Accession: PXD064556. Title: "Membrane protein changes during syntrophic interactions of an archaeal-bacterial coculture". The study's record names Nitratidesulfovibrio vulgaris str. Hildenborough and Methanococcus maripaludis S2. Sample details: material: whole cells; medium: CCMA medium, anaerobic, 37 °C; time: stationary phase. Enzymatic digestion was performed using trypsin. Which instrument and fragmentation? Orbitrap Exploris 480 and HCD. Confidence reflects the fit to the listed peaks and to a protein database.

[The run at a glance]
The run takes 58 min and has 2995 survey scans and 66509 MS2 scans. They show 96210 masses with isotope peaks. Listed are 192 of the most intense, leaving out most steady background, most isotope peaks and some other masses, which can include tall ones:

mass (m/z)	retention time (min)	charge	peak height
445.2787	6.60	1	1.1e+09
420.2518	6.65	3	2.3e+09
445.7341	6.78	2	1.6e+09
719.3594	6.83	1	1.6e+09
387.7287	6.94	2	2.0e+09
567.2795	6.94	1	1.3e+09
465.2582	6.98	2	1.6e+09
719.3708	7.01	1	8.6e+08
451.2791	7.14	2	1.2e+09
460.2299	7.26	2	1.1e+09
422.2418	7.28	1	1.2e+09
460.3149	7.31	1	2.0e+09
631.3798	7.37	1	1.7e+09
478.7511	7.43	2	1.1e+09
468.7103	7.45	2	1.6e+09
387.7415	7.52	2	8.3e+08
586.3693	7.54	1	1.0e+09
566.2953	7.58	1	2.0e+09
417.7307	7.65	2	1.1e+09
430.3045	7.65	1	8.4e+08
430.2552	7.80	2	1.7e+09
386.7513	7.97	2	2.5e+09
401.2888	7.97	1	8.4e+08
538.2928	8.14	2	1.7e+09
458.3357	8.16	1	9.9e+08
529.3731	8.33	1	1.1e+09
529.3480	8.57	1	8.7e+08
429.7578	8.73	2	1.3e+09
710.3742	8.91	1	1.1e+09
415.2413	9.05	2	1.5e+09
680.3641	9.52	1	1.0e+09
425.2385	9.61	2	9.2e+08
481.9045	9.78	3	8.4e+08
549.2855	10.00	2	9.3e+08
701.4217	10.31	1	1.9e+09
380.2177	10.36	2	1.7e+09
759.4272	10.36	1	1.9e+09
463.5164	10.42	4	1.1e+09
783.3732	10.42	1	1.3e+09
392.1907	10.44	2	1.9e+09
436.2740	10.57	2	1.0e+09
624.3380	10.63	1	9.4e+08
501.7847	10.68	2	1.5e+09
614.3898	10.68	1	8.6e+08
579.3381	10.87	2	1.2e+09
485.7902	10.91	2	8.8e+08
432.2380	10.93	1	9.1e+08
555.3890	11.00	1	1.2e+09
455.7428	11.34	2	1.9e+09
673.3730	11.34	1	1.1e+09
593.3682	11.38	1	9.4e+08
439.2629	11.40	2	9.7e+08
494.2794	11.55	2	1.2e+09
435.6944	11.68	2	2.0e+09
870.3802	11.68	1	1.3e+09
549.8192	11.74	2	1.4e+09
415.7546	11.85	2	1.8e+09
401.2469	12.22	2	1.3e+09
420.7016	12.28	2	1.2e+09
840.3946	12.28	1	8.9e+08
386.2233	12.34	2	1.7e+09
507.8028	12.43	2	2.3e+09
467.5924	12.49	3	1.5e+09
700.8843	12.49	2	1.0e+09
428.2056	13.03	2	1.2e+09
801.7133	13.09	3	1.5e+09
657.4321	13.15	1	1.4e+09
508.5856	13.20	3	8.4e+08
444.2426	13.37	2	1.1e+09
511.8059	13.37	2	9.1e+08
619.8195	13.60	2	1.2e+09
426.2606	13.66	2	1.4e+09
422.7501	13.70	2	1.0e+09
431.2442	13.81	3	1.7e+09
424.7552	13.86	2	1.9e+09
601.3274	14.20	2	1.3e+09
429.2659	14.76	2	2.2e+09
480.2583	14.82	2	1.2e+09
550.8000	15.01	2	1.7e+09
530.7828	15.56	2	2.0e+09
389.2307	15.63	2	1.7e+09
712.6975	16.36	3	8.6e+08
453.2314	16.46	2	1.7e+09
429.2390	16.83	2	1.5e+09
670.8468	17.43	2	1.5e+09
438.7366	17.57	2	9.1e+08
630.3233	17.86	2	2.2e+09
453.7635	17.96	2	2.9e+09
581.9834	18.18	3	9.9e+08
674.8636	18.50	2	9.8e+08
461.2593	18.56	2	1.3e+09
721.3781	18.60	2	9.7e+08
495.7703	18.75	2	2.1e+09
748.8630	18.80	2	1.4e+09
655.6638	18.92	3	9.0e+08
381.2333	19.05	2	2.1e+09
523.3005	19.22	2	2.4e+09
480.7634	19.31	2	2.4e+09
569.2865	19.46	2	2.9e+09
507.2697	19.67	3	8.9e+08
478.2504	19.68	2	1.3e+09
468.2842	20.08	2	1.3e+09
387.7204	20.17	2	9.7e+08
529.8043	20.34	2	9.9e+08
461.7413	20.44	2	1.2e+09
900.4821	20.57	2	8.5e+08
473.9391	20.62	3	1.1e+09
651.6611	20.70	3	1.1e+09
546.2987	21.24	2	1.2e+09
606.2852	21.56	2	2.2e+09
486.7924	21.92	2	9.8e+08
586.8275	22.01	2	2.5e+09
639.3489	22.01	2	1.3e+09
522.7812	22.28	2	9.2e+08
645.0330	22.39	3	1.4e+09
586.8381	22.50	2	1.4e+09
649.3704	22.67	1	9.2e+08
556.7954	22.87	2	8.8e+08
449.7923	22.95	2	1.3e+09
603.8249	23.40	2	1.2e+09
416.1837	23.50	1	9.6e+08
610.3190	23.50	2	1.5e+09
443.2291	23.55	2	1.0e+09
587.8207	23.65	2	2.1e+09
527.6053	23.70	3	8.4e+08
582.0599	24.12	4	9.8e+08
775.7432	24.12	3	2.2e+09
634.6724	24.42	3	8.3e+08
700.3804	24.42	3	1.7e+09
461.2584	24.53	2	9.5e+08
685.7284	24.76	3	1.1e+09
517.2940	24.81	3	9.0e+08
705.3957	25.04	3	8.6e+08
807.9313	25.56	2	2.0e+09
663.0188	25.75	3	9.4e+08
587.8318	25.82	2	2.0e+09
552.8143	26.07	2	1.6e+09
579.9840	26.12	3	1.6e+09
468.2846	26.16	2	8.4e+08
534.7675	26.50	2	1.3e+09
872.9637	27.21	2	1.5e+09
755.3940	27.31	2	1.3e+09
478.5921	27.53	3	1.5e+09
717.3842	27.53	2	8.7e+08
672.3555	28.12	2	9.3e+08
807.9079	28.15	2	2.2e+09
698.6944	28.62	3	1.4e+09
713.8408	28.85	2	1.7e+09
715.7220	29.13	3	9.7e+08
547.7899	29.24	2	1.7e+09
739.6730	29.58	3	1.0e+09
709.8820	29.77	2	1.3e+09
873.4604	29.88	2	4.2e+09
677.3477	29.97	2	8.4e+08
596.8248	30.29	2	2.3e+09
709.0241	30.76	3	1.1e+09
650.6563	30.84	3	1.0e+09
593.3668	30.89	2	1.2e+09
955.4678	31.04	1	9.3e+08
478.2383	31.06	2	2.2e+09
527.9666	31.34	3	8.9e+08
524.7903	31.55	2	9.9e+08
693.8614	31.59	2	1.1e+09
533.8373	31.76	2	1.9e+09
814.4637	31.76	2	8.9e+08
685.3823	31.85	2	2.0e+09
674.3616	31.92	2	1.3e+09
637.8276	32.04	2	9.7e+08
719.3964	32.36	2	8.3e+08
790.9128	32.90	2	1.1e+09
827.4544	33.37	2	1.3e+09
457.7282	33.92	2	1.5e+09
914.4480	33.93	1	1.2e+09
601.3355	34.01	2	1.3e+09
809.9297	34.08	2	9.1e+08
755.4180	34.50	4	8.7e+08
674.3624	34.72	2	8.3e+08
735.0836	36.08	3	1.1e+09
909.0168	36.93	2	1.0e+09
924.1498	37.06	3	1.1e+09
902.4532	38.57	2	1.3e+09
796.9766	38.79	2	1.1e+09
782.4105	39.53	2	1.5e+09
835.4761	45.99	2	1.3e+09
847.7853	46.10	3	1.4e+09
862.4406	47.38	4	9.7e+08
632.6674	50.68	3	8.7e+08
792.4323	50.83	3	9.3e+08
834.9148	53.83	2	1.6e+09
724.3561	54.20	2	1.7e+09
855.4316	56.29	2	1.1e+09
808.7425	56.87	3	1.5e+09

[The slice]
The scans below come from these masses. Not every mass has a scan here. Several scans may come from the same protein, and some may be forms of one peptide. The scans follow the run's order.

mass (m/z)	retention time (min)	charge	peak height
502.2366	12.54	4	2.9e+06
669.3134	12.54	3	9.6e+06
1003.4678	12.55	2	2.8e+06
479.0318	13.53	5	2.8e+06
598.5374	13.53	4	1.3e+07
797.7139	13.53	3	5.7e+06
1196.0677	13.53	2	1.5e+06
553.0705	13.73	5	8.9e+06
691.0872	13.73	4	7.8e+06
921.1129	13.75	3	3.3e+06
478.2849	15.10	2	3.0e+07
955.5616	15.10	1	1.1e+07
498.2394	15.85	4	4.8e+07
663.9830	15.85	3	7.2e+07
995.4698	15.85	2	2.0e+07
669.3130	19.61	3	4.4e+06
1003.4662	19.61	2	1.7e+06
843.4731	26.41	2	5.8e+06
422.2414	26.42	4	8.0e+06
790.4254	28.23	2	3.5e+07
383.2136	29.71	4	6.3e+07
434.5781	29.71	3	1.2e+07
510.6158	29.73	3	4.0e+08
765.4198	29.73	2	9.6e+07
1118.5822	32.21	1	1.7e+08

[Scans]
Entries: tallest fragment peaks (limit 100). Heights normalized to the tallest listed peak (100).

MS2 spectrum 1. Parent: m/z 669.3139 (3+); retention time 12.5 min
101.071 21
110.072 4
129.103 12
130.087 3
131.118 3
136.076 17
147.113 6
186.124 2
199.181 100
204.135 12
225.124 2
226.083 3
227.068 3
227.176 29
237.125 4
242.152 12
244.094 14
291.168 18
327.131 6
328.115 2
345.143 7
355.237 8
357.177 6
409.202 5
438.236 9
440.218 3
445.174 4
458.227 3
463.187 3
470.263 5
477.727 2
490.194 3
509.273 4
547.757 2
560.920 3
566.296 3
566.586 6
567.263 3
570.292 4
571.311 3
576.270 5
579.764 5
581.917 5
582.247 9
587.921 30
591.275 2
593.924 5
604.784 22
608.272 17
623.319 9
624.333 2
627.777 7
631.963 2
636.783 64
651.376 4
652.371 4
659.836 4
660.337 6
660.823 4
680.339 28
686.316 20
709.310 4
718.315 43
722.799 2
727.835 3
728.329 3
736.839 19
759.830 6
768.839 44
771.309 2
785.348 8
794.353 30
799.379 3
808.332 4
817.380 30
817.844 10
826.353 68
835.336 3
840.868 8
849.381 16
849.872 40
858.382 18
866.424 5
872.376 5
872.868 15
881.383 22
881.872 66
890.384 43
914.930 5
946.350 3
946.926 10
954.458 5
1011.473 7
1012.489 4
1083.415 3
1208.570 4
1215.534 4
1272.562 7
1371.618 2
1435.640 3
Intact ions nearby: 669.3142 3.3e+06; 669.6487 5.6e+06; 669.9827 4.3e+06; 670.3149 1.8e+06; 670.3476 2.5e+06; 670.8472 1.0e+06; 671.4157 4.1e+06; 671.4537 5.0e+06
Peptide: IIQDTYGGM(+15.99)GHHGGGAFSGK (99%)
Peak assignments: imm. Q = 101.071; imm. H = 110.072; y(1)-18 = 129.103; y(1)-17 = 130.087; imm. Y = 136.076; y(1) = 147.113; y(2)-18 = 186.124; a(2) = 199.181; y(2) = 204.135; b(2) = 227.176; int IQ = 242.152; int QD = 244.094; y(3) = 291.168; int QDT-18 = 327.131; int QDT = 345.143; b(3) = 355.237; int IQD = 357.177; y(9)(2+) = 409.202; y(4) = 438.236; int IQDT = 458.227; b(4) = 470.263; y(5) = 509.273; y(6) = 566.296; b(5) = 571.311; y(13)-64(2+) = 576.270; y(12)(2+) = 579.764; y(18)(3+) = 593.924; y(14)-64(2+) = 604.784; y(13)(2+) = 608.272; y(7) = 623.319; y(14)-18(2+) = 627.777; y(14)(2+) = 636.783; y(8) = 680.339; y(15)-64(2+) = 686.316; y(15)-18(2+) = 709.310; y(15)(2+) = 718.315; y(16)-64(2+) = 736.839; y(16)-18(2+) = 759.830; y(16)(2+) = 768.839; y(17)-64(2+) = 794.353; y(17)-17(2+) = 817.844; y(17)(2+) = 826.353; b(17)-18(2+) = 849.381; b(17)-17(2+) = 849.872; b(17)(2+) = 858.382; y(18)-18(2+) = 881.383; y(18)-17(2+) = 881.872; y(18)(2+) = 890.384; y(19)-64(2+) = 914.930; y(19)(2+) = 946.926; y(10) = 954.458; y(11) = 1011.473; y(13) = 1215.534; y(14) = 1272.562; y(15)-64 = 1371.618

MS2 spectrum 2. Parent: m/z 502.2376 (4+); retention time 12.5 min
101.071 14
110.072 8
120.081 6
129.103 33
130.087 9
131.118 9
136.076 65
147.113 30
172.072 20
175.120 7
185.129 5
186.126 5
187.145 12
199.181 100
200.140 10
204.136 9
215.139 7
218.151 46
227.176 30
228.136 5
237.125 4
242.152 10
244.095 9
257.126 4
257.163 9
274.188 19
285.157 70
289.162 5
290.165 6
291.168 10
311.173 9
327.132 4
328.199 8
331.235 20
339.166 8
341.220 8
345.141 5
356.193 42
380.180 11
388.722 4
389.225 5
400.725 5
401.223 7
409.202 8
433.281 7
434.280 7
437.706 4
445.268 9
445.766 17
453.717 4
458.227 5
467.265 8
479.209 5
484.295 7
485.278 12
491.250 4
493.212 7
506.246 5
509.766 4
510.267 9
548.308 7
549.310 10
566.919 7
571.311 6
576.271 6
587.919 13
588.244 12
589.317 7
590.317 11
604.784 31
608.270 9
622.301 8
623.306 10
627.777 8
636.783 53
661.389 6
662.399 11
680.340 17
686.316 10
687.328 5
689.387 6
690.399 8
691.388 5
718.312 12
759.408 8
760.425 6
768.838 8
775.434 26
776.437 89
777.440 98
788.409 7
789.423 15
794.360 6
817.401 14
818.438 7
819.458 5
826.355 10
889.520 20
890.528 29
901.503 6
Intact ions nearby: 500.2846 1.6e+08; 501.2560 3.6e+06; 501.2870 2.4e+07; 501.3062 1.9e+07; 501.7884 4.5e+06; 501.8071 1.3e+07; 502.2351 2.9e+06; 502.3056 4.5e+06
The same neutral mass as scan 1, at another charge and at about the same time. Recurring here: scan 1's y(7), y(8), y(9)(2+), y(13)(2+), y(14)(2+), y(15)(2+), y(16)(2+) and y(17)(2+).
Peptide: IIQDTYGGM(+15.99)GHHGGGAFSGK (99%)
Peak assignments: imm. Q = 101.071; imm. H = 110.072; imm. F = 120.081; y(1)-18 = 129.103; y(1)-17 = 130.087; imm. Y = 136.076; y(1) = 147.113; int GGG = 172.072; y(2)-18 = 186.126; a(2) = 199.181; y(2) = 204.136; b(2) = 227.176; y(3) = 291.168; int QDT-18 = 327.132; int QDT = 345.141; y(9)(2+) = 409.202; int IQDT = 458.227; y(15)(3+) = 479.209; y(11)(2+) = 506.246; b(5) = 571.311; y(13)-64(2+) = 576.271; y(14)-64(2+) = 604.784; y(13)(2+) = 608.270; y(7) = 623.306; y(14)-18(2+) = 627.777; y(14)(2+) = 636.783; y(8) = 680.340; y(15)-64(2+) = 686.316; y(15)(2+) = 718.312; y(16)(2+) = 768.838; y(9) = 817.401; y(17)(2+) = 826.355

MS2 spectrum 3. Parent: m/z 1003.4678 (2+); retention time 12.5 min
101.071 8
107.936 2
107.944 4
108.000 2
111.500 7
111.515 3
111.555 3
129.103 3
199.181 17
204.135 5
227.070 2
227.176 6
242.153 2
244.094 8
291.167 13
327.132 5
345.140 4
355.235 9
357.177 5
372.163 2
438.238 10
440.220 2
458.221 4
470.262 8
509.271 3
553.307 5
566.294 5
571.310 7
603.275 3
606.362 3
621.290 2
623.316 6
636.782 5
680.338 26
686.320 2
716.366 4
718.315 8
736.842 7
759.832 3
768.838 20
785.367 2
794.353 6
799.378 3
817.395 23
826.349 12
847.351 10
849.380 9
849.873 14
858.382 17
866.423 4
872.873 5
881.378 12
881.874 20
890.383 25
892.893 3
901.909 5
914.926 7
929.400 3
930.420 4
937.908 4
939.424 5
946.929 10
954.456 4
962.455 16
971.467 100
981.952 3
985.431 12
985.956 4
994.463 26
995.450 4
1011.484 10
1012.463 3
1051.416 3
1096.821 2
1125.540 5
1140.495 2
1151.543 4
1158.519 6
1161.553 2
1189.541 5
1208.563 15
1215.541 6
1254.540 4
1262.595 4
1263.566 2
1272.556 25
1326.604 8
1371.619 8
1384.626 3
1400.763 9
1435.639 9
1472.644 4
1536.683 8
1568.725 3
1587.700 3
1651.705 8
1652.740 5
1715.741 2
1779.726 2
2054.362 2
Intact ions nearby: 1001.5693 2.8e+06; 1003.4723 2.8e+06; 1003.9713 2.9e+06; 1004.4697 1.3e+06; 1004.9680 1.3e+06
The same neutral mass as scan 2, at another charge and at about the same time. Recurring here: that scan's y(3), y(7), y(8), y(9), y(14)(2+), y(15)(2+), y(16)(2+) and y(17)(2+).
Peptide: IIQDTYGGM(+15.99)GHHGGGAFSGK (99%)
Peak assignments: imm. Q = 101.071; y(1)-18 = 129.103; a(2) = 199.181; y(2) = 204.135; b(2) = 227.176; int QD = 244.094; y(3) = 291.167; int QDT-18 = 327.132; int QDT = 345.140; b(3) = 355.235; int IQD = 357.177; y(4) = 438.238; b(4) = 470.262; y(5) = 509.271; b(5)-18 = 553.307; y(6) = 566.294; b(5) = 571.310; y(7) = 623.316; y(14)(2+) = 636.782; y(8) = 680.338; y(15)-64(2+) = 686.320; b(6)-18 = 716.366; y(15)(2+) = 718.315; y(16)-64(2+) = 736.842; y(16)-18(2+) = 759.832; y(16)(2+) = 768.838; y(17)-64(2+) = 794.353; y(9)-18 = 799.378; y(9) = 817.395; y(17)(2+) = 826.349; b(17)-18(2+) = 849.380; b(17)-17(2+) = 849.873; b(17)(2+) = 858.382; y(18)-18(2+) = 881.378; y(18)-17(2+) = 881.874; y(18)(2+) = 890.383; b(18)-18(2+) = 892.893; b(18)(2+) = 901.909; y(19)-64(2+) = 914.926; b(19)(2+) = 930.420; y(19)-18(2+) = 937.908; y(19)(2+) = 946.929; y(10) = 954.456; precursor-64(2+) = 971.467; precursor-18(2+) = 994.463; b(9) = 995.450; y(11) = 1011.484; b(11)-64 = 1125.540; y(12)-18 = 1140.495; y(13)-64 = 1151.543; y(12) = 1158.519; b(11) = 1189.541; y(14)-64 = 1208.563; y(13) = 1215.541; y(14)-18 = 1254.540; b(12)-64 = 1262.595; y(14) = 1272.556; b(12) = 1326.604; y(15)-64 = 1371.619; y(15) = 1435.639; y(16) = 1536.683; y(17)-64 = 1587.700; y(17) = 1651.705; b(17) = 1715.741; y(18) = 1779.726

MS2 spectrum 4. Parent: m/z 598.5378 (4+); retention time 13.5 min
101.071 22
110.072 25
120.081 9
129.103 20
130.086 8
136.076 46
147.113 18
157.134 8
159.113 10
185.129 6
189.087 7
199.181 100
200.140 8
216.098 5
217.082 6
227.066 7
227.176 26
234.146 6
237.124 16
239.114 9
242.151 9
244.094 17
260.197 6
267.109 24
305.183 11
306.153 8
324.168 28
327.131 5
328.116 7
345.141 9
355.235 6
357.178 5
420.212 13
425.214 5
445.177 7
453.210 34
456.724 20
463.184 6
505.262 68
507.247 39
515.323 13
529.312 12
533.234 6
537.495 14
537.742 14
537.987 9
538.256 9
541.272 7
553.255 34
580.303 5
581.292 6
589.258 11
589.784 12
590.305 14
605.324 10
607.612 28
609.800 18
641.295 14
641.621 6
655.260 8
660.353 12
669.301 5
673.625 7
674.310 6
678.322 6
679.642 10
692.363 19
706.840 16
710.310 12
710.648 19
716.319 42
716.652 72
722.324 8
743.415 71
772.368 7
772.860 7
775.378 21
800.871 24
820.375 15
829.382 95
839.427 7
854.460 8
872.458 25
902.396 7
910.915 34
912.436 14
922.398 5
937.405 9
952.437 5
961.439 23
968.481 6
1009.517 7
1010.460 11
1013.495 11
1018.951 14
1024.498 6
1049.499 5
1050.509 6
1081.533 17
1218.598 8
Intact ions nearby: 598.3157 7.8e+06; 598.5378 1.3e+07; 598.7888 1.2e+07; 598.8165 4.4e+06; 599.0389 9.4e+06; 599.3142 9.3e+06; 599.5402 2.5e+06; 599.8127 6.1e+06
Relative to scan 2, the neutral mass is about 385.20 Da heavier. Shared peaks include that scan's b(2) and y(1). Moved by the same mass, divided by the ion's charge: scan 2's y(13)(2+) to 800.871 (y(17)(2+) here), y(14)(2+) to 829.382 (y(18)(2+) here), y(15)(2+) to 910.915 (y(19)(2+) here), y(15)(3+) to 607.612 (y(19)(3+) here), y(16)(2+) to 961.439 (y(20)(2+) here).
Peptide: IIQDTYGGMGHHGGGAFSGKDASK (99%)
Peak assignments: imm. Q = 101.071; imm. H = 110.072; imm. F = 120.081; y(1)-18 = 129.103; y(1)-17 = 130.086; imm. Y = 136.076; y(1) = 147.113; int DT-28 = 189.087; a(2) = 199.181; int QD-28 = 216.098; int DT = 217.082; b(2) = 227.176; y(2) = 234.146; int IQ = 242.151; int QD = 244.094; y(3) = 305.183; int QDT-18 = 327.131; int QDT = 345.141; b(3) = 355.235; int IQD = 357.178; y(4) = 420.212; y(12)(2+) = 541.272; y(18)(3+) = 553.255; y(6) = 605.324; y(19)(3+) = 607.612; y(13)(2+) = 609.800; y(20)(3+) = 641.295; y(14)(2+) = 678.322; y(21)(3+) = 679.642; y(7) = 692.363; y(15)(2+) = 706.840; y(22)(3+) = 722.324; y(16)(2+) = 772.368; y(17)(2+) = 800.871; y(18)-18(2+) = 820.375; y(18)(2+) = 829.382; y(8) = 839.427; y(19)-17(2+) = 902.396; y(19)(2+) = 910.915; y(20)-18(2+) = 952.437; y(20)(2+) = 961.439; y(21)(2+) = 1018.951; y(12) = 1081.533; y(13) = 1218.598
Likely also present: SVHEPMPTGIK [z=2] - y(2) = 260.197; b(3) = 324.168; b(4) = 453.210; y(5) = 515.323; y(7) = 743.415; y(8) = 872.458; y(9) = 1009.517

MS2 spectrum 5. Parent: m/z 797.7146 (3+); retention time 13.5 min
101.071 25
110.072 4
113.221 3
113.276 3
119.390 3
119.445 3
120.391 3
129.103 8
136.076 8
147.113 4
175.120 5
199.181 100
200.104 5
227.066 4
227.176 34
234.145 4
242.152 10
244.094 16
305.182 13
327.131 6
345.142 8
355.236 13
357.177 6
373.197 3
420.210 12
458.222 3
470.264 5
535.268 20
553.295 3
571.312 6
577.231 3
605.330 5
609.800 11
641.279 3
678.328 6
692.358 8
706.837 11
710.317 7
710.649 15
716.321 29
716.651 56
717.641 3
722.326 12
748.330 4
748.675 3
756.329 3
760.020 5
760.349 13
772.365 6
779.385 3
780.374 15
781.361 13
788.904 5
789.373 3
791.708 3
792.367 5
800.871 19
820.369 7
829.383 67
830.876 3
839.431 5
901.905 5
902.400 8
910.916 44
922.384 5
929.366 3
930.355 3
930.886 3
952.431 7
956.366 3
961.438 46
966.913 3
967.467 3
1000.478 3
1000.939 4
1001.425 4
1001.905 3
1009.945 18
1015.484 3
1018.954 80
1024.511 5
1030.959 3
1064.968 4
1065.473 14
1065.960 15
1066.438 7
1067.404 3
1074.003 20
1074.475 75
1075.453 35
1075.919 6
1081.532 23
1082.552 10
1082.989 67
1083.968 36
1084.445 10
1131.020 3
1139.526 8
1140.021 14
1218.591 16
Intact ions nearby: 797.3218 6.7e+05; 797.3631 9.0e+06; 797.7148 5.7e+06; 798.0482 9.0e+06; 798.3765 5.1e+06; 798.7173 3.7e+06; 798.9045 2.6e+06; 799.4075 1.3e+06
Same neutral mass as scan 4, in a different charge state and at about the same time. The peaks in common include that scan's y(15)(2+), y(16)(2+), y(17)(2+), y(18)(2+), y(19)(2+), y(20)(2+), y(21)(2+) and y(22)(3+).
Peptide: IIQDTYGGMGHHGGGAFSGKDASK (99%)
Peak assignments: imm. Q = 101.071; imm. H = 110.072; y(1)-18 = 129.103; imm. Y = 136.076; y(1) = 147.113; a(2) = 199.181; b(2) = 227.176; y(2) = 234.145; int IQ = 242.152; int QD = 244.094; y(3) = 305.182; int QDT-18 = 327.131; int QDT = 345.142; b(3) = 355.236; int IQD = 357.177; y(4) = 420.210; b(4) = 470.264; b(5)-18 = 553.295; b(5) = 571.312; y(6) = 605.330; y(13)(2+) = 609.800; y(14)(2+) = 678.328; y(7) = 692.358; y(15)(2+) = 706.837; y(22)(3+) = 722.326; y(23)(3+) = 760.020; y(23)(3+) M+1 = 760.349; y(16)(2+) = 772.365; precursor-18(3+) = 791.708; y(17)-17(2+) = 792.367; y(17)(2+) = 800.871; y(18)-18(2+) = 820.369; y(18)(2+) = 829.383; y(8) = 839.431; y(19)-18(2+) = 901.905; y(19)-17(2+) = 902.400; y(19)(2+) = 910.916; y(20)-18(2+) = 952.431; y(20)(2+) = 961.438; y(21)-18(2+) = 1009.945; y(21)(2+) = 1018.954; y(11) = 1024.511; y(22)-17(2+) = 1074.475; y(12) = 1081.532; y(22)(2+) = 1082.989; y(23)-17(2+) = 1131.020; y(23)(2+) = 1139.526; y(23)(2+) M+1 = 1140.021; y(13) = 1218.591

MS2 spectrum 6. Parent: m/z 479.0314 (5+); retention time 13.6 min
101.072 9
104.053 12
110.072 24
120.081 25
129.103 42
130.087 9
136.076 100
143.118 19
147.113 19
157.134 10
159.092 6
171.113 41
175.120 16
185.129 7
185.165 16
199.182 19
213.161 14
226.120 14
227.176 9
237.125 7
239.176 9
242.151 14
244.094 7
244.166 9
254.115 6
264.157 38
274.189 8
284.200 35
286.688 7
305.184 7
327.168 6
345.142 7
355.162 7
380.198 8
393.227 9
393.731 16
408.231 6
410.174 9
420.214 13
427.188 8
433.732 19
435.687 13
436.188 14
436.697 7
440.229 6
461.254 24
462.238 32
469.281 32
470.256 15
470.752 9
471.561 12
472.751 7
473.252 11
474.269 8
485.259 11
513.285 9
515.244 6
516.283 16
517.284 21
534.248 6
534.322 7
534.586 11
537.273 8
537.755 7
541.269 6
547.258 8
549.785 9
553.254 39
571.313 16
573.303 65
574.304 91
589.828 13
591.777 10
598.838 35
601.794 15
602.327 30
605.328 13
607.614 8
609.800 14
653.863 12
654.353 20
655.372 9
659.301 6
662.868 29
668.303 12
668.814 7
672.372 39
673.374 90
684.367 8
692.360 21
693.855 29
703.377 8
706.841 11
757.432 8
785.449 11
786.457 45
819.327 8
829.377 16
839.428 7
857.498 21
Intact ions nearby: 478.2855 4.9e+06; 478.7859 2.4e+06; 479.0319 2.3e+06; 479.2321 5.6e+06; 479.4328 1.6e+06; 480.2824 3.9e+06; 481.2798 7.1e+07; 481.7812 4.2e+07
The same neutral mass as scan 5, in a different charge state and at about the same time. Shared peaks include scan 5's y(3), y(4), y(6), y(7), y(8), y(13)(2+), y(15)(2+) and y(18)(2+).
Peptide: IIQDTYGGMGHHGGGAFSGKDASK (99%)
Peak assignments: imm. Q = 101.072; imm. M = 104.053; imm. H = 110.072; imm. F = 120.081; y(1)-18 = 129.103; y(1)-17 = 130.087; imm. Y = 136.076; y(1) = 147.113; a(2) = 199.182; b(2) = 227.176; y(3) = 305.184; int QDT = 345.142; y(4) = 420.214; b(4) = 470.256; y(15)(3+) = 471.561; y(16)(3+) = 515.244; y(17)(3+) = 534.248; y(17)(3+) M+1 = 534.586; y(12)(2+) = 541.269; y(18)(3+) = 553.254; b(5) = 571.313; y(6) = 605.328; y(19)(3+) = 607.614; y(13)(2+) = 609.800; y(7) = 692.360; y(15)(2+) = 706.841; y(18)(2+) = 829.377; y(8) = 839.428

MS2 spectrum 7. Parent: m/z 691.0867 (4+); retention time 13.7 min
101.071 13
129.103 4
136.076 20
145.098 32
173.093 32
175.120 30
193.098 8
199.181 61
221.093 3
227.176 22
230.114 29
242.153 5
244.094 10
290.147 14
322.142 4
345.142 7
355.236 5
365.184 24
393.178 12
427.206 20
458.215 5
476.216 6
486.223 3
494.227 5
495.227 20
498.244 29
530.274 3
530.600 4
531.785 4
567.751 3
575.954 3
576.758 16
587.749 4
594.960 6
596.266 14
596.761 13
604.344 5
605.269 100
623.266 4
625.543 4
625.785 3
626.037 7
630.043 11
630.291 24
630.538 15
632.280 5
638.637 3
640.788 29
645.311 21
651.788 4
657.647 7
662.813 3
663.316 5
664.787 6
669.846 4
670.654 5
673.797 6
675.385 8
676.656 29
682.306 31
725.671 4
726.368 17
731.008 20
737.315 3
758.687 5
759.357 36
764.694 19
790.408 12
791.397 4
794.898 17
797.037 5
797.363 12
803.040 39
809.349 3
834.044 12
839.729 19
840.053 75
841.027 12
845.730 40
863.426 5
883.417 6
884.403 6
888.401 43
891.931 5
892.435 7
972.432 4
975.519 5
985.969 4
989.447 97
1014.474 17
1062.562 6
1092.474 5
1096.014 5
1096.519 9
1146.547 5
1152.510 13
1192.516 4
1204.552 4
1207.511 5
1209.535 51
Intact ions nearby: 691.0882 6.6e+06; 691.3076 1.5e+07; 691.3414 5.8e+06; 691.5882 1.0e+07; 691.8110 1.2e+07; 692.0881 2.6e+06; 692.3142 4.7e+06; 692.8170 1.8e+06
Relative to scan 4, the neutral mass is about 370.20 Da heavier. The peaks in common include that scan's b(2) and b(3). Moved by the same mass: that scan's y(2) to 604.344 (y(5) here), y(3) to 675.385 (y(6) here), y(4) to 790.408 (y(7) here), y(6) to 975.519 (y(9) here), y(7) to 1062.562 (y(10) here).
Peptide: IIQDTYGGMGHHGGGAFSGKDASKVDR (99%)
Peak assignments: imm. Q = 101.071; imm. Y = 136.076; y(1) = 175.120; a(2) = 199.181; b(2) = 227.176; y(2) = 290.147; int TYG = 322.142; int QDT = 345.142; b(3) = 355.236; y(16)(3+) = 530.274; y(10)(2+) = 531.785; y(17)(3+) = 575.954; y(18)(3+) = 594.960; b(18)(3+) = 596.266; y(5) = 604.344; y(19)(3+) = 638.637; y(20)(3+) = 657.647; y(26)(4+) = 662.813; y(6) = 675.385; y(21)(3+) = 676.656; y(15)(2+) = 726.368; y(22)(3+) = 731.008; y(23)(3+) = 764.694; y(7) = 790.408; b(7) = 791.397; y(16)(2+) = 794.898; y(24)(3+) = 803.040; y(25)(3+) = 845.730; y(17)(2+) = 863.426; y(26)(3+) = 883.417; y(18)(2+) = 891.931; y(18)(2+) M+1 = 892.435; y(9) = 975.519; y(20)(2+) = 985.969; y(21)(2+) = 1014.474; y(10) = 1062.562; y(22)(2+) = 1096.014; y(22)(2+) M+1 = 1096.519; y(23)(2+) = 1146.547
Likely also present: TAGYTENFAHDR [z=2] - b(2) = 173.093; b(3) = 230.114; b(4) = 393.178; y(3) = 427.206; b(5) = 494.227; y(4) = 498.244; b(6) = 623.266; y(5) = 645.311; b(7) = 737.315; y(6) = 759.357; y(7) = 888.401; y(8) = 989.447; b(10) = 1092.474; y(9) = 1152.510; b(11) = 1207.511; y(10) = 1209.535

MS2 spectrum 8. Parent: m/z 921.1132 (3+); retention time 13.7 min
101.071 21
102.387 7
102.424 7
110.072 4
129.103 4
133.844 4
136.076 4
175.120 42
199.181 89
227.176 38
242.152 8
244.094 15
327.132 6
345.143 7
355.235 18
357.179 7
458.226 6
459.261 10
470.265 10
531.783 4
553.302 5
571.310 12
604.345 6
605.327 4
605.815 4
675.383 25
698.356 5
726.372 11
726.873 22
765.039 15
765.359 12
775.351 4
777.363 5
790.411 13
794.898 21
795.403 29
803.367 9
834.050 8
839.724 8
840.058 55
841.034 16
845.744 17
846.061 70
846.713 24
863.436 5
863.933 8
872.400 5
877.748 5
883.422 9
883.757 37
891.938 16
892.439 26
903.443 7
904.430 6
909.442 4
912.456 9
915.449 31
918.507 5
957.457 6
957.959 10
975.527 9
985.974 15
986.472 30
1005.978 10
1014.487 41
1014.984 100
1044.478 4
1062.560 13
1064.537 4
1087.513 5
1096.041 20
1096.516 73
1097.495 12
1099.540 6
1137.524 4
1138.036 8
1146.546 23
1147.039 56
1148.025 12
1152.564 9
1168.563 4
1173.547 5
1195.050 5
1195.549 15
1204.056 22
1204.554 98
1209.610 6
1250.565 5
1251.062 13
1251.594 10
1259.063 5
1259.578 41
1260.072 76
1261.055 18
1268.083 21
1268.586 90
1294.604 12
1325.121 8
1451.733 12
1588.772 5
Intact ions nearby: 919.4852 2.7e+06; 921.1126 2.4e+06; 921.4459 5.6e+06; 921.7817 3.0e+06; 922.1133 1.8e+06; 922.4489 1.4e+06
The same neutral mass as scan 7, in a different charge state and at about the same time. Recurring here: that scan's y(10)(2+), y(15)(2+), y(16)(2+), y(17)(2+), y(18)(2+), y(20)(2+), y(21)(2+) and y(23)(2+).
Peptide: IIQDTYGGMGHHGGGAFSGKDASKVDR (99%)
Peak assignments: imm. Q = 101.071; imm. H = 110.072; imm. Y = 136.076; y(1) = 175.120; a(2) = 199.181; b(2) = 227.176; int QDT-18 = 327.132; int QDT = 345.143; b(3) = 355.235; int IQD = 357.179; int IQDT = 458.226; b(4) = 470.265; y(10)(2+) = 531.783; b(5)-18 = 553.302; b(5) = 571.310; y(5) = 604.345; y(11)(2+) = 605.327; y(6) = 675.383; y(15)(2+) = 726.372; y(7) = 790.411; y(16)(2+) = 794.898; y(16)(2+) M+1 = 795.403; y(17)(2+) = 863.436; y(17)(2+) M+1 = 863.933; y(18)-17(2+) = 883.422; y(18)(2+) = 891.938; y(18)(2+) M+1 = 892.439; precursor-17(3+) = 915.449; y(8) = 918.507; y(19)(2+) = 957.457; y(19)(2+) M+1 = 957.959; y(9) = 975.527; y(20)(2+) = 985.974; b(20)(2+) = 986.472; y(21)-17(2+) = 1005.978; y(21)(2+) = 1014.487; y(10) = 1062.560; y(22)-17(2+) = 1087.513; y(23)-18(2+) = 1137.524; y(23)-17(2+) = 1138.036; y(23)(2+) = 1146.546; y(23)(2+) M+1 = 1147.039; b(11) = 1173.547; y(24)-18(2+) = 1195.050; y(24)-17(2+) = 1195.549; y(24)(2+) = 1204.056; y(25)-18(2+) = 1259.063; y(25)-17(2+) = 1259.578; y(25)-17(2+) M+1 = 1260.072; y(25)(2+) = 1268.083; y(15) = 1451.733; y(16) = 1588.772

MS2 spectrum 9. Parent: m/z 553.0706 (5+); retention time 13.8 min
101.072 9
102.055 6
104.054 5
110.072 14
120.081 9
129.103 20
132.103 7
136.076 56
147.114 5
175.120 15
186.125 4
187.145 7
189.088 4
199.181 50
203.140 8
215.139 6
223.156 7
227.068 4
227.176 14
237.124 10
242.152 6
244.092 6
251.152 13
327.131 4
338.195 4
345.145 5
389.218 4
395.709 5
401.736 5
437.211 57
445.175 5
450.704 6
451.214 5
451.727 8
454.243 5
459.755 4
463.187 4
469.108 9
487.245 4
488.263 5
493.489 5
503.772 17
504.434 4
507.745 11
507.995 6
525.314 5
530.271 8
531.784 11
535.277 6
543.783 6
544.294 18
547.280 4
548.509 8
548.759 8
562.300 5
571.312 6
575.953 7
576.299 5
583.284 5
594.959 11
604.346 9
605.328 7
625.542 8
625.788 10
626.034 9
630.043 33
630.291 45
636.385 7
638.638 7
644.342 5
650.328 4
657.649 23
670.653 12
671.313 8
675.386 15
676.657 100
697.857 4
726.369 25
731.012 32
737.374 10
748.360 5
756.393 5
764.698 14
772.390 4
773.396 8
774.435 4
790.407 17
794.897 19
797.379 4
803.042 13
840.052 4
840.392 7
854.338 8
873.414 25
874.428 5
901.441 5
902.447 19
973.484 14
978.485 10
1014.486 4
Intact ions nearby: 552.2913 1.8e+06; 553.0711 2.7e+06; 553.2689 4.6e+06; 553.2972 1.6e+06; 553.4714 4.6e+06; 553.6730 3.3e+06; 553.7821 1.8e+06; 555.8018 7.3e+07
Same neutral mass as scan 7, in a different charge state and at about the same time. Recurring here: scan 7's y(18)(3+), y(19)(3+), y(20)(3+), y(21)(2+), y(21)(3+), y(22)(3+), y(23)(3+) and y(24)(3+).
Peptide: IIQDTYGGMGHHGGGAFSGKDASKVDR (99%)
Peak assignments: imm. Q = 101.072; imm. M = 104.054; imm. H = 110.072; imm. F = 120.081; imm. Y = 136.076; y(1) = 175.120; int GK = 186.125; a(2) = 199.181; b(2) = 227.176; int IQ = 242.152; int QD = 244.092; int QDT-18 = 327.131; y(6)(2+) = 338.195; int QDT = 345.145; y(3) = 389.218; y(7)(2+) = 395.709; y(8)(2+) = 459.755; int MGHH = 463.187; y(9)(2+) = 488.263; y(16)(3+) = 530.271; y(10)(2+) = 531.784; b(5) = 571.312; y(17)(3+) = 575.953; y(18)(3+) = 594.959; y(5) = 604.346; y(19)(3+) = 638.638; y(20)(3+) = 657.649; y(6) = 675.386; y(21)(3+) = 676.657; y(14)(2+) = 697.857; y(15)(2+) = 726.369; y(22)(3+) = 731.012; y(23)(3+) = 764.698; y(7)-18 = 772.390; b(7)-18 = 773.396; y(7) = 790.407; y(16)(2+) = 794.897; y(24)(3+) = 803.042; y(21)(2+) = 1014.486

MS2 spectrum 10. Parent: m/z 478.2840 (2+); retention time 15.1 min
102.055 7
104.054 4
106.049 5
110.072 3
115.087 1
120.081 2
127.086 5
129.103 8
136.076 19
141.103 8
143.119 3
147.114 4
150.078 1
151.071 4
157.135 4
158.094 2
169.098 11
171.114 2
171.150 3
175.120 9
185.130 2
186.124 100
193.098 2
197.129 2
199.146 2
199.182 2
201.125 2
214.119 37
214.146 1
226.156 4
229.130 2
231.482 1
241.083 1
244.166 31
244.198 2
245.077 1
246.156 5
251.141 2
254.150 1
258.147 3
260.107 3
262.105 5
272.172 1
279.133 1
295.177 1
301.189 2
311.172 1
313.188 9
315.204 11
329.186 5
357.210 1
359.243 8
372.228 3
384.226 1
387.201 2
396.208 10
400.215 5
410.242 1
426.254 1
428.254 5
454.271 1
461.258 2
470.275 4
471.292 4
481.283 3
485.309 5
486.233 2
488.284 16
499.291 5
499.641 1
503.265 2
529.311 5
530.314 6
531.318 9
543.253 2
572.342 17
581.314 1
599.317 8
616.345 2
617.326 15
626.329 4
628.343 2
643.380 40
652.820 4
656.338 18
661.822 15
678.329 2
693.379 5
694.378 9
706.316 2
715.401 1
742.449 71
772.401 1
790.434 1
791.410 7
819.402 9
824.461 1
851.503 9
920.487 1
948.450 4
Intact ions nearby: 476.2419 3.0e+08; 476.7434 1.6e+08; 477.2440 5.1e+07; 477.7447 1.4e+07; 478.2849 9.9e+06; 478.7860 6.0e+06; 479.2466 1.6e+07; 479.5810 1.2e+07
Peptide: NVVASGLAPK (99%)
Peak assignments: y(1)-18 = 129.103; int AP-28 = 141.103; int VA-28 = 143.119; y(1) = 147.114; int AP = 169.098; int VA = 171.114; int VV-28 = 171.150; a(2) = 186.124; int VV = 199.146; b(2) = 214.119; y(2)-18 = 226.156; y(2) = 244.166; int VAS = 258.147; b(3)-18 = 295.177; b(3) = 313.188; y(3) = 315.204; int ASGL = 329.186; b(4) = 384.226; y(5) = 485.309; y(6) = 572.342; y(7) = 643.380; y(8) = 742.449
Likely also present: IAREEGYEEIAR [z=3] - y(1) = 175.120; b(2) = 185.130; y(2) = 246.156; y(3) = 359.243; b(4) = 470.275; y(4) = 488.284; b(5) = 599.317; y(5) = 617.326; b(6) = 656.338; b(7) = 819.402; b(8) = 948.450

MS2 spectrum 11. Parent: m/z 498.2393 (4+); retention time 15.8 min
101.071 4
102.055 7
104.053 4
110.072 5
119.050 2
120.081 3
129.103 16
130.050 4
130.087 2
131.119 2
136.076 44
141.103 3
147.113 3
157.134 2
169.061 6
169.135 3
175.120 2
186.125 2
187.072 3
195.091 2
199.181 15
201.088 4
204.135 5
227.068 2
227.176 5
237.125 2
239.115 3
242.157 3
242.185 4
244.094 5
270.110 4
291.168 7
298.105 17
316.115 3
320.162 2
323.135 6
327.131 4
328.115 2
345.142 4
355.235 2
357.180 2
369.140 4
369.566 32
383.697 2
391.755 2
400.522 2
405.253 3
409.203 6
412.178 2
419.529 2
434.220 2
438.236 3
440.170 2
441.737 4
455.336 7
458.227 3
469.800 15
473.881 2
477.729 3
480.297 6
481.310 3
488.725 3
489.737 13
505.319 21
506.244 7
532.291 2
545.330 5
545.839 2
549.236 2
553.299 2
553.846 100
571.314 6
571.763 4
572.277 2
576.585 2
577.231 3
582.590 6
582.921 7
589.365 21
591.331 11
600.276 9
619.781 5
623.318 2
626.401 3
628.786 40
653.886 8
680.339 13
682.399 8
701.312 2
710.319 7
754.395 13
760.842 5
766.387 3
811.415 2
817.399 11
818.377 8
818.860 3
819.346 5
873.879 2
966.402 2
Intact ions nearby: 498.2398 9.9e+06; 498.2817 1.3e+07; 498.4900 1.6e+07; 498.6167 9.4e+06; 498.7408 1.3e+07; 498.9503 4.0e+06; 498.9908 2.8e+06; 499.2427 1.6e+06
Against scan 1, the neutral mass is about 15.99 Da lighter. Recurring here: that scan's b(5), y(1), y(2), y(3), y(4), y(7), y(8) and y(9)(2+). Moved by the same mass, divided by the ion's charge: that scan's y(12)(2+) to 571.763, y(13)(2+) to 600.276, y(14)(2+) to 628.786, y(15)(2+) to 710.319, y(16)(2+) to 760.842.
Peptide: IIQDTYGGMGHHGGGAFSGK (99%)
Peak assignments: imm. Q = 101.071; imm. M = 104.053; imm. H = 110.072; imm. F = 120.081; y(1)-18 = 129.103; y(1)-17 = 130.087; imm. Y = 136.076; y(1) = 147.113; y(2)-18 = 186.125; a(2) = 199.181; y(2) = 204.135; b(2) = 227.176; y(3) = 291.168; int QDT-18 = 327.131; int QDT = 345.142; b(3) = 355.235; int IQD = 357.180; y(13)(3+) = 400.522; y(9)(2+) = 409.203; y(14)(3+) = 419.529; y(4) = 438.236; int IQDT = 458.227; y(15)(3+) = 473.881; y(10)(2+) = 477.729; y(11)(2+) = 506.244; b(5)-18 = 553.299; b(5) = 571.314; y(12)(2+) = 571.763; y(13)(2+) = 600.276; y(14)-18(2+) = 619.781; y(7) = 623.318; y(14)(2+) = 628.786; y(8) = 680.339; y(15)-18(2+) = 701.312; y(15)(2+) = 710.319; y(16)(2+) = 760.842; y(9) = 817.399; y(18)-17(2+) = 873.879

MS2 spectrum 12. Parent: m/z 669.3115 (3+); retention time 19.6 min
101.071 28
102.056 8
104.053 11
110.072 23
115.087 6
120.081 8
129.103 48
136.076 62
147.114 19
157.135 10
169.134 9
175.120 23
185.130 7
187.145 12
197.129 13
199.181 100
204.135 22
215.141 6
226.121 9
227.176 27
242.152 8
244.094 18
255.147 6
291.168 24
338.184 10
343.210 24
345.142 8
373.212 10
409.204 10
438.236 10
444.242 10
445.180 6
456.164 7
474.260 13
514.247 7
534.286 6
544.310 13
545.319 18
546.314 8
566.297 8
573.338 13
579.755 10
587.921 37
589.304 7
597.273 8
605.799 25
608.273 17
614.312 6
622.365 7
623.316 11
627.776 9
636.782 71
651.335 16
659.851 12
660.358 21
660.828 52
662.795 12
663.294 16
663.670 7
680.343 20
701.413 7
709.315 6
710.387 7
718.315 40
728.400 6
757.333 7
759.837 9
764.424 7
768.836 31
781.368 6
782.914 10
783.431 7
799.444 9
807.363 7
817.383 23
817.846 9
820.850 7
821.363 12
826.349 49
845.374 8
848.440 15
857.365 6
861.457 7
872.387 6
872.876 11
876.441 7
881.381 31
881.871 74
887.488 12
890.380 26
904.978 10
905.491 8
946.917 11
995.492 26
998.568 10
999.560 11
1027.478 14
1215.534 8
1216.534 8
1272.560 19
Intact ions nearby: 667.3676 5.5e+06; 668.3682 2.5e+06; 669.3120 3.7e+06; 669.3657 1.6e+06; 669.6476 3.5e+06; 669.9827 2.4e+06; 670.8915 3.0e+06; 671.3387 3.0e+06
The same precursor as scan 1, but 7 min later. The peaks in common include that scan's y(13)(2+), y(14), y(14)(2+), y(15)(2+), y(16)(2+), y(17)(2+), y(18)(2+) and y(19)(2+).
Peptide: IIQDTYGGM(+15.99)GHHGGGAFSGK (95%)
Peak assignments: imm. Q = 101.071; imm. M = 104.053; imm. H = 110.072; imm. F = 120.081; y(1)-18 = 129.103; imm. Y = 136.076; y(1) = 147.114; a(2) = 199.181; y(2) = 204.135; b(2) = 227.176; int IQ = 242.152; int QD = 244.094; y(3) = 291.168; int QDT = 345.142; y(9)(2+) = 409.204; y(4) = 438.236; y(6) = 566.297; y(12)(2+) = 579.755; y(13)(2+) = 608.273; y(7) = 623.316; y(14)-18(2+) = 627.776; y(14)(2+) = 636.782; y(8) = 680.343; y(15)-18(2+) = 709.315; y(15)(2+) = 718.315; y(16)-18(2+) = 759.837; y(16)(2+) = 768.836; y(17)-17(2+) = 817.846; y(17)(2+) = 826.349; y(18)-18(2+) = 881.381; y(18)-17(2+) = 881.871; y(18)(2+) = 890.380; y(19)(2+) = 946.917; y(13) = 1215.534; y(13) M+1 = 1216.534; y(14) = 1272.560

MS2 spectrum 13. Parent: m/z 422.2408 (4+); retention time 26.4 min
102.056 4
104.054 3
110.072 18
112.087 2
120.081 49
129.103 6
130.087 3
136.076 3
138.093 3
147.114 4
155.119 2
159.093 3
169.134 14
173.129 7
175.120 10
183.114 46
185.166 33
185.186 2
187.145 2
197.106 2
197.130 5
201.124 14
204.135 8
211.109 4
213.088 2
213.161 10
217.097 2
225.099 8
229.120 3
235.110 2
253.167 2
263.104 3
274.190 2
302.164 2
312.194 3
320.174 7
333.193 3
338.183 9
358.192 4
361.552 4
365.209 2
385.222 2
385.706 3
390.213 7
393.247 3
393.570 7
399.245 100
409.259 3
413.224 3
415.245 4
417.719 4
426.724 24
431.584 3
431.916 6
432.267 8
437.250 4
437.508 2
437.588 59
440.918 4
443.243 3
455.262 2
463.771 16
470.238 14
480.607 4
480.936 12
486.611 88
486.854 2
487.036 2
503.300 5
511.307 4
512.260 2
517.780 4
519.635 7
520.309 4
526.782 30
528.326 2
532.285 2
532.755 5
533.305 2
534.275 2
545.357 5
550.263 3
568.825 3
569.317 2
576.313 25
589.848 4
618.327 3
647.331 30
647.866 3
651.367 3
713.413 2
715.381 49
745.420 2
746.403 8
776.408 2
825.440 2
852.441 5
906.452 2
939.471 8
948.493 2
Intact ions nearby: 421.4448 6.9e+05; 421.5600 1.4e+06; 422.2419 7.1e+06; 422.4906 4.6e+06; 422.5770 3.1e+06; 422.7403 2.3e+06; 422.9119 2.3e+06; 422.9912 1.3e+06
Peptide: EVFDLRPFHITRR (99%)
Peak assignments: a(1) = 102.056; imm. H = 110.072; imm. R-17 = 112.087; imm. F = 120.081; y(1) = 175.120; a(2) = 201.124; b(2)-18 = 211.109; b(2) = 229.120; int FD-28 = 235.110; int FD = 263.104; y(8)(3+) = 361.552; y(11)(4+) = 365.209; int DLR = 385.222; y(9)(3+) = 399.245; y(6)(2+) = 415.245; y(3) = 432.267; y(10)(3+) = 437.588; y(7)-17(2+) = 455.262; y(7)(2+) = 463.771; y(11)(3+) = 486.611; y(12)(3+) = 519.635; y(4)-17 = 528.326; y(8)-17(2+) = 533.305; y(4) = 545.357; y(9)-17(2+) = 589.848

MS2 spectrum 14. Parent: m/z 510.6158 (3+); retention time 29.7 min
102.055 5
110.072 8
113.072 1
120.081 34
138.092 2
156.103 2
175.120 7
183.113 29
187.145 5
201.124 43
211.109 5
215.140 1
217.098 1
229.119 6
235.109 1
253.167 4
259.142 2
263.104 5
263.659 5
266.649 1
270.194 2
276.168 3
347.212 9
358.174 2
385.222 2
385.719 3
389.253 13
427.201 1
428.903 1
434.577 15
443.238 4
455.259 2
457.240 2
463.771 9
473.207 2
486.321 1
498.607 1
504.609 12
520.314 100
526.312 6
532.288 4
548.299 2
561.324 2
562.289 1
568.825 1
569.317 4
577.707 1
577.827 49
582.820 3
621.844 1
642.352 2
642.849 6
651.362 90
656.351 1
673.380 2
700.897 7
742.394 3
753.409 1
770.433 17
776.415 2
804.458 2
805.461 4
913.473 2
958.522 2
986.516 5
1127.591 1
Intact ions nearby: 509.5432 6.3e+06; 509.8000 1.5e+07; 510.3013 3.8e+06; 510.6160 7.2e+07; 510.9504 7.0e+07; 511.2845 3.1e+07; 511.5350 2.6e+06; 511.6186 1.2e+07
Against scan 13, this peptide measures about 156.11 Da lighter. Shared peaks include scan 13's b(2) and y(1). Moved by the same mass, divided by the ion's charge: scan 13's y(4) to 389.253 (y(3) here), y(7)(2+) to 385.719 (y(6)(2+) here), y(11)(3+) to 434.577 (y(10)(3+) here).
Peptide: EVFDLRPFHITR (99%)
Peak assignments: a(1) = 102.055; imm. H = 110.072; imm. F = 120.081; y(1) = 175.120; int IT-28 = 187.145; a(2) = 201.124; b(2)-18 = 211.109; int IT = 215.140; b(2) = 229.119; int FD-28 = 235.109; y(2)-17 = 259.142; int FD = 263.104; y(4)(2+) = 263.659; int LR = 270.194; y(2) = 276.168; b(3)-18 = 358.174; int DLR = 385.222; y(6)(2+) = 385.719; y(3) = 389.253; y(10)(3+) = 434.577; y(7)-17(2+) = 455.259; y(7)(2+) = 463.771; b(4)-18 = 473.207; precursor-18(3+) = 504.609; y(8)(2+) = 520.314; y(4) = 526.312; int FDLR = 532.288; b(9)-18(2+) = 562.289; y(9)-18(2+) = 568.825; y(9)-17(2+) = 569.317; y(9)(2+) = 577.827; y(10)-18(2+) = 642.352; y(10)-17(2+) = 642.849; y(10)(2+) = 651.362; y(5)-17 = 656.351; y(5) = 673.380; y(11)(2+) = 700.897; b(6)-18 = 742.394; y(6)-17 = 753.409; y(6) = 770.433; b(8)-18 = 986.516

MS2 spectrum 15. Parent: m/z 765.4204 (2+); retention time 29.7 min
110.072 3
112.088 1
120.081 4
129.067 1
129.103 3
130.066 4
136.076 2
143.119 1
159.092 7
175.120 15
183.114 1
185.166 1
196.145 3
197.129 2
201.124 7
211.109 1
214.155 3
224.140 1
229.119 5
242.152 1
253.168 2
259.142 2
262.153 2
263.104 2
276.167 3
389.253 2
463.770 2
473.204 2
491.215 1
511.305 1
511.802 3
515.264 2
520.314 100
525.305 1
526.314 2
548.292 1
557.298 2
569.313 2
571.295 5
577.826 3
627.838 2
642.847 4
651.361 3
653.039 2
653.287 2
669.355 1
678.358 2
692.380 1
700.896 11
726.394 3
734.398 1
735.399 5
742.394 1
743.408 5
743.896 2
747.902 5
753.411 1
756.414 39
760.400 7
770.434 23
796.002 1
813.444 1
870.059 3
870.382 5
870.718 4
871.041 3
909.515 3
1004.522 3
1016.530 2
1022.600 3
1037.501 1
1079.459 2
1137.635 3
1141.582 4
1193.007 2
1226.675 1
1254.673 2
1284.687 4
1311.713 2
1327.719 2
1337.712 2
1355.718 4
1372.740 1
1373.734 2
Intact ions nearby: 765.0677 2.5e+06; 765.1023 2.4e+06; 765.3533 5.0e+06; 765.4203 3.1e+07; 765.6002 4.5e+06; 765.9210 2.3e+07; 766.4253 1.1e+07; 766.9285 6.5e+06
Same neutral mass as scan 14, at another charge and at about the same time. Recurring here: scan 14's y(3), y(4), y(6), y(7)(2+), y(8)(2+), y(9)(2+), y(10)(2+) and y(11)(2+).
Peptide: EVFDLRPFHITR (99%)
Peak assignments: imm. H = 110.072; imm. R-17 = 112.088; imm. F = 120.081; y(1) = 175.120; a(2) = 201.124; b(2)-18 = 211.109; b(2) = 229.119; y(2)-17 = 259.142; int FD = 263.104; y(2) = 276.167; y(3) = 389.253; y(7)(2+) = 463.770; b(4)-18 = 473.204; b(4) = 491.215; y(8)-18(2+) = 511.305; y(8)-17(2+) = 511.802; y(8)(2+) = 520.314; y(4) = 526.314; y(9)-17(2+) = 569.313; b(9)(2+) = 571.295; y(9)(2+) = 577.826; b(10)(2+) = 627.838; y(10)-17(2+) = 642.847; y(10)(2+) = 651.361; b(11)-18(2+) = 669.355; b(11)(2+) = 678.358; y(11)-17(2+) = 692.380; y(11)(2+) = 700.896; b(6)-18 = 742.394; y(6)-17 = 753.411; precursor-18(2+) = 756.414; b(6) = 760.400; y(6) = 770.434; y(7)-17 = 909.515; b(8) = 1004.522; y(8)-17 = 1022.600; b(9) = 1141.582; a(10) = 1226.675; b(10) = 1254.673; y(10)-17 = 1284.687; a(11) = 1327.719; b(11)-18 = 1337.712; b(11) = 1355.718

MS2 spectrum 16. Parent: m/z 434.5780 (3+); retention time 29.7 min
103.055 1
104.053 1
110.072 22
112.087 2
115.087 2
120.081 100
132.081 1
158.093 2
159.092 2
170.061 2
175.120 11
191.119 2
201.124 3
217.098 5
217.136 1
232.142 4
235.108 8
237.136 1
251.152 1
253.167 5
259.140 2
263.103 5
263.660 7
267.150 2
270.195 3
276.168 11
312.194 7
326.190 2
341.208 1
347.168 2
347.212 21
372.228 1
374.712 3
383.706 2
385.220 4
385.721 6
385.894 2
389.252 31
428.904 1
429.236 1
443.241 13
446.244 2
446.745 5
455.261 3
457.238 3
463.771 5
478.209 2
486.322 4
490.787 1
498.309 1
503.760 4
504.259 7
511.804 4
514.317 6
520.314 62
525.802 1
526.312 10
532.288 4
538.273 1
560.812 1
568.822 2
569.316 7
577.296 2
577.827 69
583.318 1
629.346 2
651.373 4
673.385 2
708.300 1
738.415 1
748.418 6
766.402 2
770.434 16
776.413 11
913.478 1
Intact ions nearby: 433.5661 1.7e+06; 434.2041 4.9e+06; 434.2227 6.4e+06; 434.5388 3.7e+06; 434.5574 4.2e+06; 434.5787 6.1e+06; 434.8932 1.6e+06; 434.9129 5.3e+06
Relative to scan 14, this peptide measures about 228.11 Da lighter. The two peak together, so the shorter may have broken off the longer in the ion source. Shared peaks include that scan's y(4), y(4)(2+), y(5), y(6), y(6)(2+), y(7)(2+), y(8)(2+) and y(9)(2+).
Peptide: FDLRPFHITR (99%)
Peak assignments: imm. H = 110.072; imm. R-17 = 112.087; imm. F = 120.081; y(1)-17 = 158.093; y(1) = 175.120; a(2) = 235.108; int HI = 251.152; y(2)-17 = 259.140; b(2) = 263.103; y(4)(2+) = 263.660; int LR = 270.195; y(2) = 276.168; y(8)(3+) = 347.212; y(3)-17 = 372.228; int DLR = 385.220; y(6)(2+) = 385.721; y(3) = 389.252; precursor-17(3+) = 428.904; precursor-17(3+) M+1 = 429.236; y(7)-17(2+) = 455.261; b(7)(2+) = 457.238; y(7)(2+) = 463.771; y(8)-17(2+) = 511.804; int LRPF = 514.317; y(8)(2+) = 520.314; y(4) = 526.312; b(4) = 532.288; y(9)-18(2+) = 568.822; y(9)-17(2+) = 569.316; y(9)(2+) = 577.827; b(5) = 629.346; y(5) = 673.385; a(6) = 748.418; y(6) = 770.434; b(6) = 776.413; b(7) = 913.478

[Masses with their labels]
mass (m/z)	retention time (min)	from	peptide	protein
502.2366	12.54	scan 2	IIQDTYGGM(+15.99)GHHGGGAFSGK	metK
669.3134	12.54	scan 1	IIQDTYGGM(+15.99)GHHGGGAFSGK	metK
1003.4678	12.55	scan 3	IIQDTYGGM(+15.99)GHHGGGAFSGK	metK
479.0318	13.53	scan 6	IIQDTYGGMGHHGGGAFSGKDASK	metK
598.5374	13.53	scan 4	IIQDTYGGMGHHGGGAFSGKDASK	metK
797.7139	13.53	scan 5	IIQDTYGGMGHHGGGAFSGKDASK	metK
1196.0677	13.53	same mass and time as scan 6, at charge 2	IIQDTYGGMGHHGGGAFSGKDASK	metK
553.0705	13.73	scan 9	IIQDTYGGMGHHGGGAFSGKDASKVDR	metK
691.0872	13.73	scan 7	IIQDTYGGMGHHGGGAFSGKDASKVDR	metK
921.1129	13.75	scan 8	IIQDTYGGMGHHGGGAFSGKDASKVDR	metK
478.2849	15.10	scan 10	NVVASGLAPK	metK
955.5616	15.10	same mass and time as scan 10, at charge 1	NVVASGLAPK	metK
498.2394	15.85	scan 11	IIQDTYGGMGHHGGGAFSGK	metK
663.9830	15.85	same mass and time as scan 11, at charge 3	IIQDTYGGMGHHGGGAFSGK	metK
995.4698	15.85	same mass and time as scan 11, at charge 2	IIQDTYGGMGHHGGGAFSGK	metK
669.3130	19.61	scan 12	IIQDTYGGM(+15.99)GHHGGGAFSGK	metK
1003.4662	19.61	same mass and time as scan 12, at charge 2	IIQDTYGGM(+15.99)GHHGGGAFSGK	metK
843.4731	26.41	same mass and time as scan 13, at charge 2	EVFDLRPFHITRR	metK
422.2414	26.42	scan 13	EVFDLRPFHITRR	metK
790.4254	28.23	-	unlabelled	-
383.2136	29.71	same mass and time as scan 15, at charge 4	EVFDLRPFHITR	metK
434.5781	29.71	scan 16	FDLRPFHITR	metK
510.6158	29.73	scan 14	EVFDLRPFHITR	metK
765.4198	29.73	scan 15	EVFDLRPFHITR	metK
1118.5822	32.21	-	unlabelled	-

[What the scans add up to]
- Scans 1, 2, 3, 4, 5, 6, 7, 8, 9, 10, 11, 12, 13, 14, 15 and 16: 7 peptides of S-adenosylmethionine synthase (metK, Q729A3, Nitratidesulfovibrio vulgaris). These scans cover residues 253-279, 291-300 and 338-350 of its 391 residues.